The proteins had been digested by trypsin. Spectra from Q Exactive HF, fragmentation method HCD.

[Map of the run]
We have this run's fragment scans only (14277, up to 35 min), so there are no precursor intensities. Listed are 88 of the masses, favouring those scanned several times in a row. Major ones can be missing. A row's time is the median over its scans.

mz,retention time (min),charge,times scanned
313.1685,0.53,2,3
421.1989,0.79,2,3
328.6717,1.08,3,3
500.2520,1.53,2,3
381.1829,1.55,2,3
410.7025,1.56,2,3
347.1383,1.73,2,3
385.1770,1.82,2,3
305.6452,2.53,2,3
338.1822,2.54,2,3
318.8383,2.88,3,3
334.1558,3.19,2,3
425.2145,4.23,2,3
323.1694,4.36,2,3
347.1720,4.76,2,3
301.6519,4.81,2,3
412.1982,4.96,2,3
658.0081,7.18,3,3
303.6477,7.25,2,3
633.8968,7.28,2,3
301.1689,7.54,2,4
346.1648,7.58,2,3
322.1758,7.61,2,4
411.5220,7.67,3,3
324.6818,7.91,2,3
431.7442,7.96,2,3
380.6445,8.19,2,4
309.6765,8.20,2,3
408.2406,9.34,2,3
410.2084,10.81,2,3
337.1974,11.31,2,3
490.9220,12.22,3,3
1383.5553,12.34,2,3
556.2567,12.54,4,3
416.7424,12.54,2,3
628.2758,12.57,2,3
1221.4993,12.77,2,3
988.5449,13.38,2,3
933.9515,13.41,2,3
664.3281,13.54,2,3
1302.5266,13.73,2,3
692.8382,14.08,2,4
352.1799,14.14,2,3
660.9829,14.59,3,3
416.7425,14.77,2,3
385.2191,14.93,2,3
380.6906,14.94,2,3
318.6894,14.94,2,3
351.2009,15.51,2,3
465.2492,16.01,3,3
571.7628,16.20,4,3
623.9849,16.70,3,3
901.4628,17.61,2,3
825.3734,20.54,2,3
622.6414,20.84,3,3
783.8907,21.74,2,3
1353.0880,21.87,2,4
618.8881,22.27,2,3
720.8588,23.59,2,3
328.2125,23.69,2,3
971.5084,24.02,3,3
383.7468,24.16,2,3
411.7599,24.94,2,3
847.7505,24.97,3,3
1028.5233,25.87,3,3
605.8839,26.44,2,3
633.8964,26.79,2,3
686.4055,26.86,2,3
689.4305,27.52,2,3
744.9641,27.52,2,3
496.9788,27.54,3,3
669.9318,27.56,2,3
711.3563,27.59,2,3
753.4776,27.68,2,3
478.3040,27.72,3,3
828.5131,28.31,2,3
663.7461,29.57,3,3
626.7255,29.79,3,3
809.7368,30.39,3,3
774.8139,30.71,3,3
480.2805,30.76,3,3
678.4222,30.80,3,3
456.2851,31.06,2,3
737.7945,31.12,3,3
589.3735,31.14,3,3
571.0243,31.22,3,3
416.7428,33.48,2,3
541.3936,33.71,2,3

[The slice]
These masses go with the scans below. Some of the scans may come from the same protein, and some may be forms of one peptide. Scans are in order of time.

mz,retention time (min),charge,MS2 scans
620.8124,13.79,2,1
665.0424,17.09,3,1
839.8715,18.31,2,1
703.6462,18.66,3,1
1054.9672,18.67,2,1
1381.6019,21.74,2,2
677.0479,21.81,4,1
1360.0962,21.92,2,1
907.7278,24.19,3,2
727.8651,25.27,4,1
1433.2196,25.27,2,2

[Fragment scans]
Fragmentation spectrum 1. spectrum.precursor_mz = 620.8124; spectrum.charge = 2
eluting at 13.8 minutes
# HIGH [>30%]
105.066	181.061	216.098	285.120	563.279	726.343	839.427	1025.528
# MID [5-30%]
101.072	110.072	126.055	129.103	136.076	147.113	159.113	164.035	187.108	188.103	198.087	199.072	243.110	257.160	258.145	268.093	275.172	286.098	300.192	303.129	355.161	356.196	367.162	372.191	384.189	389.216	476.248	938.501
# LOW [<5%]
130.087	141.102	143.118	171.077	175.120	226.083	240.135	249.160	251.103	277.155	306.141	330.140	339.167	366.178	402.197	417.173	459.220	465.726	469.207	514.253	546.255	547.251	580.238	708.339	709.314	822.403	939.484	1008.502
Putative peptide: SQSVLYSSNQK
Match probability: 0.99
Competing matches: none
Fragment matches: {"y1 +K": 147.113, "y2 +Q": 275.172, "y3 +N": 389.216, "y4 +S": 476.248, "y5 +S": 563.279, "y6 +Y": 726.343, "y7 +L": 839.427, "y8 +V": 938.501, "y9 +S": 1025.528, "b2 +SQ": 216.098, "b3 +S": 303.129, "b4 +V": 402.197, "y1-H2O": 129.103, "y1-NH3": 130.087, "y2-H2O": 257.160, "y2-NH3": 258.145, "y3-NH3": 372.191, "y4-NH3": 459.220, "y5-NH3": 546.255, "y6-H2O": 708.339, "y6-NH3": 709.314, "y6-NH3^2": 355.161, "y7-NH3": 822.403, "y9-NH3": 1008.502, "b2-H2O": 198.087, "b2-NH3": 199.072, "b3-H2O": 285.120, "b4-H2O": 384.189, "a2": 188.103, "int. SV-CO": 159.113, "int. SV": 187.108, "int. NQ": 243.110, "int. LY-CO": 249.160, "int. YS": 251.103, "int. LY": 277.155, "int. SVL": 300.192, "int. SNQ": 330.140, "int. SSNQ": 417.173, "imm Q": 101.072, "imm Y": 136.076}

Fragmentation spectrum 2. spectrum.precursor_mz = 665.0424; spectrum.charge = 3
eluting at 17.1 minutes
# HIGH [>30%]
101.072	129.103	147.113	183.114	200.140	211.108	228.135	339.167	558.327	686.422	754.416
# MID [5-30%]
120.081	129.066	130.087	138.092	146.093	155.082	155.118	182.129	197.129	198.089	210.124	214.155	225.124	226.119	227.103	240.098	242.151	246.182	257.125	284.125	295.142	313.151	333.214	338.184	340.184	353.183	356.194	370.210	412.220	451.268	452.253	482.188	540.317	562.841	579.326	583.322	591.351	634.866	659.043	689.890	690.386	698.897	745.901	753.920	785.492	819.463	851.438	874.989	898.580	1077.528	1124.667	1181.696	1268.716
Putative peptide: QVQLQQSGPELVKPGASVK
Match probability: 0.99
Competing matches: none
Fragment matches: {"y1 +K": 147.113, "y2 +V": 246.182, "y3 +S": 333.214, "y6 +PGA": 558.327, "y7 +K": 686.422, "y8 +V": 785.492, "y9 +L": 898.580, "y11 +PE": 1124.667, "y11^2": 562.841, "y12 +G": 1181.696, "y12^2": 591.351, "y13 +S": 1268.716, "y13^2": 634.866, "y14^2 +Q": 698.897, "y16^2 +LQ": 819.463, "b2 +QV": 228.135, "b3 +Q": 356.194, "y1-H2O": 129.103, "y1-NH3": 130.087, "y6-H2O": 540.317, "y14-H2O^2": 689.890, "y14-NH3^2": 690.386, "y15-H2O^2": 753.920, "y15-NH3^2": 754.416, "y17-NH3^2": 874.989, "b2-H2O": 210.124, "b2-NH3": 211.108, "b3-H2O": 338.184, "b3-NH3": 339.167, "b4-H2O": 451.268, "b4-NH3": 452.253, "b5-H2O": 579.326, "b8-H2O": 851.438, "b10-H2O": 1077.528, "a1": 101.072, "a2": 200.140, "precursor-H2O^3": 659.043, "int. GA": 129.066, "int. GP": 155.082, "int. QL-CO": 214.155, "int. PGA": 226.119, "int. PE": 227.103, "int. QL": 242.151, "int. QQ": 257.125, "int. GPE": 284.125, "int. PGAS": 313.151, "int. QLQ": 370.210, "int. PGASV": 412.220}

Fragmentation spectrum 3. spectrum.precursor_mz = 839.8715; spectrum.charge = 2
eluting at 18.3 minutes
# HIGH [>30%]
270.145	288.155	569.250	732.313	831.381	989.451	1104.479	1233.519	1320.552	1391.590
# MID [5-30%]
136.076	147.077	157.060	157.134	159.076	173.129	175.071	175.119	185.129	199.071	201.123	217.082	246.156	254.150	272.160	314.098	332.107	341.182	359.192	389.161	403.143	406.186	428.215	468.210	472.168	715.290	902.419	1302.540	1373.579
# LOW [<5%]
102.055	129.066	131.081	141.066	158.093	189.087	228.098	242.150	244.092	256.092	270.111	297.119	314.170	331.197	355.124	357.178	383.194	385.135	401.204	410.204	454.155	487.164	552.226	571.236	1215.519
Putative peptide: SSLASEDSAVYYC(cam)AR
Match probability: 0.99
Competing matches: none
Fragment matches: {"y1 +R": 175.119, "y2 +A": 246.156, "y3 +C(cam)": 406.186, "y4 +Y": 569.250, "y5 +Y": 732.313, "y6 +V": 831.381, "y7 +A": 902.419, "y8 +S": 989.451, "y9 +D": 1104.479, "y10 +E": 1233.519, "y11 +S": 1320.552, "y12 +A": 1391.590, "b2 +SS": 175.071, "b3 +L": 288.155, "b4 +A": 359.192, "y1-NH3": 158.093, "y3-NH3": 389.161, "y4-NH3": 552.226, "y5-NH3": 715.290, "y10-H2O": 1215.519, "y11-H2O": 1302.540, "y12-H2O": 1373.579, "b2-H2O": 157.060, "b3-H2O": 270.145, "b4-H2O": 341.182, "b5-H2O": 428.215, "a2": 147.077, "a4": 331.197, "int. AS-CO": 131.081, "int. AS-H2O": 141.066, "int. LA-CO": 157.134, "int. AS": 159.076, "int. SL-CO": 173.129, "int. LA": 185.129, "int. SE-CO": 189.087, "int. SE-H2O": 199.071, "int. SL": 201.123, "int. SE": 217.082, "int. SLA-H2O": 254.150, "int. SLA": 272.160, "int. SED-H2O": 314.098, "int. SED": 332.107, "int. LASE": 401.204, "int. ASED": 403.143, "int. YYC(cam)": 487.164, "imm E": 102.055, "imm Y": 136.076}

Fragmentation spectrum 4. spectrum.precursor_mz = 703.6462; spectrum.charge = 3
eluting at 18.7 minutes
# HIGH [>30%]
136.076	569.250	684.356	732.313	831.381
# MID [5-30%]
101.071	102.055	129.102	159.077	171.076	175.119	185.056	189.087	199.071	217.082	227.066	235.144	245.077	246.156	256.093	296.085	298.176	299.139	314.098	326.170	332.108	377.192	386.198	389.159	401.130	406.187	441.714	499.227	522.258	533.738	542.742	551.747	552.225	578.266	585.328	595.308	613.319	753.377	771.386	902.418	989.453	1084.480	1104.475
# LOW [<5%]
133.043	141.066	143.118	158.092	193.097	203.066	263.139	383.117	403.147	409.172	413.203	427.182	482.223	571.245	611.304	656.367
Putative peptide: MELNSLTSEDSAVYYC(cam)AR
Match probability: 0.99
Competing matches: none
Fragment matches: {"y1 +R": 175.119, "y2 +A": 246.156, "y3 +C(cam)": 406.187, "y4 +Y": 569.250, "y5 +Y": 732.313, "y6 +V": 831.381, "y7 +A": 902.418, "y8 +S": 989.453, "y9 +D": 1104.475, "y1-NH3": 158.092, "y3-NH3": 389.159, "y4-NH3": 552.225, "int. SA-H2O": 141.066, "int. SA": 159.077, "int. TS-H2O": 171.076, "int. DS-H2O": 185.056, "int. TS": 189.087, "int. SE-H2O": 199.071, "int. DS": 203.066, "int. SE": 217.082, "int. ED-H2O": 227.066, "int. VY-CO": 235.144, "int. ED": 245.077, "int. VY": 263.139, "int. SED-H2O": 314.098, "int. SED": 332.108, "int. EDSA": 403.147, "imm E": 102.055, "imm C(cam)": 133.043, "imm Y": 136.076}

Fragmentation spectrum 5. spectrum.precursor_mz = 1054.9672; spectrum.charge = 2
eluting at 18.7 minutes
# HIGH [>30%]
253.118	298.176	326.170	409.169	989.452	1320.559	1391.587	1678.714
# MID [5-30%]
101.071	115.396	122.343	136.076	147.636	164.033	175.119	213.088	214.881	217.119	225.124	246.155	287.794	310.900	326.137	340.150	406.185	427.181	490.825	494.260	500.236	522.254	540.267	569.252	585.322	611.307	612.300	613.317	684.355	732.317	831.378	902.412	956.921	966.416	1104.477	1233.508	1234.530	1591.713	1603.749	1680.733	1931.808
The same neutral mass as scan 4, at another charge and at about the same time. Recurring here: scan 4's y2, y3, y4, y5, y6, y7, y8 and y9.
Putative peptide: MELNSLTSEDSAVYYC(cam)AR
Match probability: 0.99
Competing matches: none
Fragment matches: {"y1 +R": 175.119, "y2 +A": 246.155, "y3 +C(cam)": 406.185, "y4 +Y": 569.252, "y5 +Y": 732.317, "y6 +V": 831.378, "y7 +A": 902.412, "y8 +S": 989.452, "y9 +D": 1104.477, "y10 +E": 1233.508, "y11 +S": 1320.559, "imm Y": 136.076}

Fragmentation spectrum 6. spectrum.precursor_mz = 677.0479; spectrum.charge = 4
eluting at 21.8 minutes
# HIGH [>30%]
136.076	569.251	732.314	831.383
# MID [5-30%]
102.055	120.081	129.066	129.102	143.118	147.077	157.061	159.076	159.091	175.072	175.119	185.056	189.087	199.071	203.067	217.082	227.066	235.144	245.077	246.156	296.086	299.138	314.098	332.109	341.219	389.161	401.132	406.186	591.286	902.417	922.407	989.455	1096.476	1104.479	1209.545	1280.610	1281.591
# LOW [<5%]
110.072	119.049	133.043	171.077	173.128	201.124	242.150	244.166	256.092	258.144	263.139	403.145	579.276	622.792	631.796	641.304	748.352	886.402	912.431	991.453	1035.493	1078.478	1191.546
Compared with scan 5, the neutral mass is about 596.24 Da heavier. Shared peaks include scan 5's y2, y3, y4, y5, y6, y7, y8 and y9.
Putative peptide: SSSTAYMELNSLTSEDSAVYYC(cam)AR
Match probability: 0.90
Competing matches: none
Fragment matches: {"y1 +R": 175.119, "y2 +A": 246.156, "y3 +C(cam)": 406.186, "y4 +Y": 569.251, "y5 +Y": 732.314, "y6 +V": 831.383, "y7 +A": 902.417, "y8 +S": 989.455, "y9 +D": 1104.479, "b2 +SS": 175.072, "y3-NH3": 389.161, "b2-H2O": 157.061, "a2": 147.077, "int. SA": 159.076, "int. ST-H2O": 171.077, "int. SL-CO": 173.128, "int. DS-H2O": 185.056, "int. ST": 189.087, "int. SE-H2O": 199.071, "int. SL": 201.124, "int. DS": 203.067, "int. SE": 217.082, "int. ED-H2O": 227.066, "int. VY-CO": 235.144, "int. ED": 245.077, "int. SAV": 258.144, "int. VY": 263.139, "int. SED-H2O": 314.098, "int. SED": 332.109, "int. EDSA": 403.145, "imm E": 102.055, "imm C(cam)": 133.043, "imm Y": 136.076}

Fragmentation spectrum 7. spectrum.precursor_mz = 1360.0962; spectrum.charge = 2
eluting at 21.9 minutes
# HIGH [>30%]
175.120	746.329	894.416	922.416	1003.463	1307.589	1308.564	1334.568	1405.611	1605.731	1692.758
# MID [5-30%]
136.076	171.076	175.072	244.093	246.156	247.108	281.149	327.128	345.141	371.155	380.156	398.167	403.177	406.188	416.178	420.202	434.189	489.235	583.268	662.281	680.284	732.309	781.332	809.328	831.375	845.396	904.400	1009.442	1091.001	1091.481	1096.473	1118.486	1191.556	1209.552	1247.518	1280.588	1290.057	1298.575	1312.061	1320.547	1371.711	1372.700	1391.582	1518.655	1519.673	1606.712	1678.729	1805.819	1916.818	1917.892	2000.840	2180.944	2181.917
Against scan 6, this peptide measures about 14.02 Da heavier. Recurring here: that scan's b2, y1 and y2. Shifted by that mass: that scan's y3 to 420.202, y4 to 583.268, y5 to 746.329, y6 to 845.396, y8 to 1003.463.
Putative peptide: SSSTAYMELNSLTSEDSAVYYC(pam)AR
Match probability: 0.90
Competing matches: none
Fragment matches: {"y1 +R": 175.120, "y2 +A": 246.156, "y3 +C(pam)": 420.202, "y4 +Y": 583.268, "y5 +Y": 746.329, "y6 +V": 845.396, "y8 +SA": 1003.463, "y9 +D": 1118.486, "y10 +E": 1247.518, "y11 +S": 1334.568, "b2 +SS": 175.072, "b5 +STA": 434.189, "y3-NH3": 403.177, "y23-H2O^2": 1307.589, "b3-H2O": 244.093, "b4-H2O": 345.141, "b5-H2O": 416.178, "imm Y": 136.076}

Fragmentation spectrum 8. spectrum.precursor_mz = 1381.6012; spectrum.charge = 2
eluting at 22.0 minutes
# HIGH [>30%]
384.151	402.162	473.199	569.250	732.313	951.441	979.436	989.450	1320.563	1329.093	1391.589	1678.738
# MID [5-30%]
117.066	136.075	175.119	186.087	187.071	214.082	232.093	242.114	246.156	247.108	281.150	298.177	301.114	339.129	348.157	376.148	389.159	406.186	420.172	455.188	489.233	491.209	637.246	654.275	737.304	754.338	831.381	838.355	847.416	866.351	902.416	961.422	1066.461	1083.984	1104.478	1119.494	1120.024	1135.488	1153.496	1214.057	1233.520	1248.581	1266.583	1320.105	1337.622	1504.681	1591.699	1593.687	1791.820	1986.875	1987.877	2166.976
Relative to scan 6, this peptide measures about 57.03 Da heavier. The peaks in common include scan 6's y2, y3, y4, y5, y6, y7, y8 and y9. Shifted by that mass: scan 6's b2 to 232.093.
Putative peptide: (cam)-SSSTAYMELNSLTSEDSAVYYC(cam)AR
Match probability: 0.75
Competing matches: none
Fragment matches: {"y1 +R": 175.119, "y2 +A": 246.156, "y3 +C(cam)": 406.186, "y4 +Y": 569.250, "y5 +Y": 732.313, "y6 +V": 831.381, "y7 +A": 902.416, "y8 +S": 989.450, "y9 +D": 1104.478, "y10 +E": 1233.520, "y11 +S": 1320.563, "b2 +(cam)-SS": 232.093, "b4 +ST": 420.172, "b5 +A": 491.209, "b6 +Y": 654.275, "y3-NH3": 389.159, "b2-H2O": 214.082, "b3-H2O": 301.114, "b4-H2O": 402.162, "b5-H2O": 473.199, "a1": 117.066, "imm Y": 136.075}

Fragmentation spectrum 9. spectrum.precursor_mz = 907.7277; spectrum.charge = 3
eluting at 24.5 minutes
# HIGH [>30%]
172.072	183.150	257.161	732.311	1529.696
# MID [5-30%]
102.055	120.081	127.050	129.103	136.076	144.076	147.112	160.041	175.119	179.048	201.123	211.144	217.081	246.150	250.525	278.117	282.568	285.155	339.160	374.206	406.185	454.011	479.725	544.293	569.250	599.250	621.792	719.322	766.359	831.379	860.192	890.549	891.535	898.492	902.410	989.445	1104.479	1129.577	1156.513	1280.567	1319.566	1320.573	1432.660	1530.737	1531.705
Against scan 6, this peptide measures about 16.00 Da heavier. Recurring here: scan 6's y1, y3, y4, y5, y6, y7, y8 and y9.
Putative peptide: SSSTAYM(ox)ELNSLTSEDSAVYYC(cam)AR
Match probability: 0.90
Competing matches: none
Fragment matches: {"y1 +R": 175.119, "y3 +C(cam)A": 406.185, "y4 +Y": 569.250, "y5 +Y": 732.311, "y6 +V": 831.379, "y7 +A": 902.410, "y8 +S": 989.445, "y9 +D": 1104.479, "y11 +SE": 1320.573, "imm E": 102.055, "imm Y": 136.076}

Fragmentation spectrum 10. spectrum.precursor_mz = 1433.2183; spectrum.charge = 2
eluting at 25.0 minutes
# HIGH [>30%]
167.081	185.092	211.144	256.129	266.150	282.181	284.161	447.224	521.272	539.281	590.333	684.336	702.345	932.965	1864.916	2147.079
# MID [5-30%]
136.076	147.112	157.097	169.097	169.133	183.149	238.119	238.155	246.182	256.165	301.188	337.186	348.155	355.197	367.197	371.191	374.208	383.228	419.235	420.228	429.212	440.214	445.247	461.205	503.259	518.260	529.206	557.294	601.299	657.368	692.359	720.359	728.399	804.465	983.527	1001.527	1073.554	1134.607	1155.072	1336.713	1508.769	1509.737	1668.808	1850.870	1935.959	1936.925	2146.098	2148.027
Putative peptide: TTAPSVYPLAPVC(cam)GDTTGSSVTLGC(pam)LVK
Match probability: 0.35
Competing matches: none
Fragment matches: {"y1 +K": 147.112, "y2 +V": 246.182, "y5 +GC(pam)L": 590.333, "y7 +TL": 804.465, "y11": 1134.607, "y13 +TT": 1336.713, "y15 +GD": 1508.769, "y16 +C(cam)": 1668.808, "y18 +PV": 1864.916, "y18^2": 932.965, "y19 +A": 1935.959, "y21 +PL": 2146.098, "y21^2": 1073.554, "y22^2 +Y": 1155.072, "b4": 371.191, "b6 +SV": 557.294, "b7 +Y": 720.359, "b10 +PLA": 1001.527, "b2-H2O": 185.092, "b3-H2O": 256.129, "b5-H2O": 440.214, "b6-H2O": 539.281, "b7-H2O": 702.345, "b10-H2O": 983.527, "a7": 692.359, "int. AP": 169.097, "int. PL-CO": 183.149, "int. PL": 211.144, "int. PSV-H2O": 266.150, "int. PLA": 282.181, "int. PSV": 284.161, "int. APSV": 355.197, "int. YPL": 374.208, "int. YPLA": 445.247, "int. PSVY": 447.224, "int. PVC(cam)GD": 529.206, "imm Y": 136.076}

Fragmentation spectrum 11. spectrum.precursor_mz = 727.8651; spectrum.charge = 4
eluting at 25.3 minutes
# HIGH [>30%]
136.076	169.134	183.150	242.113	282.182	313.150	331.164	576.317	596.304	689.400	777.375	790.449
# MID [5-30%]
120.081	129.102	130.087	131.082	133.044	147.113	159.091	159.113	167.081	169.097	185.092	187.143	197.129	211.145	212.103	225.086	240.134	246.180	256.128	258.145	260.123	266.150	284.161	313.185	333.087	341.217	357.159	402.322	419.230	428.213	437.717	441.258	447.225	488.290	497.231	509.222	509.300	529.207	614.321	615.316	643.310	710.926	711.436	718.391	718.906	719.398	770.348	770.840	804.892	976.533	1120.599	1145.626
Putative peptide: (cam)-TTAPSVYPLAPVC(cam)GDTTGSSVTLGC(cam)LVK
Match probability: 0.40
Competing matches: none
Fragment matches: {"y1 +K": 147.113, "y2 +V": 246.180, "y5 +GC(cam)L": 576.317, "y6 +L": 689.400, "y7 +T": 790.449, "y11": 1120.599, "b2 +(cam)-TT": 260.123, "b3 +A": 331.164, "b4 +P": 428.213, "b6 +SV": 614.321, "b7 +Y": 777.375, "y1-H2O": 129.102, "y1-NH3": 130.087, "b2-H2O": 242.113, "b3-H2O": 313.150, "b5-H2O": 497.231, "b6-H2O": 596.304, "a1": 131.082, "int. PS-H2O": 167.081, "int. AP": 169.097, "int. PV-CO": 169.134, "int. PL-CO": 183.150, "int. PS": 185.092, "int. PV": 197.129, "int. PL": 211.145, "int. APS": 256.128, "int. PSV-H2O": 266.150, "int. PLA": 282.182, "int. PSV": 284.161, "int. C(cam)GD": 333.087, "int. PVC(cam)": 357.159, "int. PSVY": 447.225, "int. PVC(cam)GD": 529.207, "imm C(cam)": 133.044, "imm Y": 136.076}

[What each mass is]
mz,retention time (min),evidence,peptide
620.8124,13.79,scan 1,SQSVLYSSNQK
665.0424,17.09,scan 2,QVQLQQSGPELVKPGASVK
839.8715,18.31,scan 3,SSLASEDSAVYYC(cam)AR
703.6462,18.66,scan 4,MELNSLTSEDSAVYYC(cam)AR
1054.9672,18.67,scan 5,MELNSLTSEDSAVYYC(cam)AR
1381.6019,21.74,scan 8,(cam)-SSSTAYMELNSLTSEDSAVYYC(cam)AR (uncertain)
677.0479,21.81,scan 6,SSSTAYMELNSLTSEDSAVYYC(cam)AR
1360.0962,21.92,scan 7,SSSTAYMELNSLTSEDSAVYYC(pam)AR
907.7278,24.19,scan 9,SSSTAYM(ox)ELNSLTSEDSAVYYC(cam)AR
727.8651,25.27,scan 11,(cam)-TTAPSVYPLAPVC(cam)GDTTGSSVTLGC(cam)LVK (only a guess)
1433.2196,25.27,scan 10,TTAPSVYPLAPVC(cam)GDTTGSSVTLGC(pam)LVK (only a guess)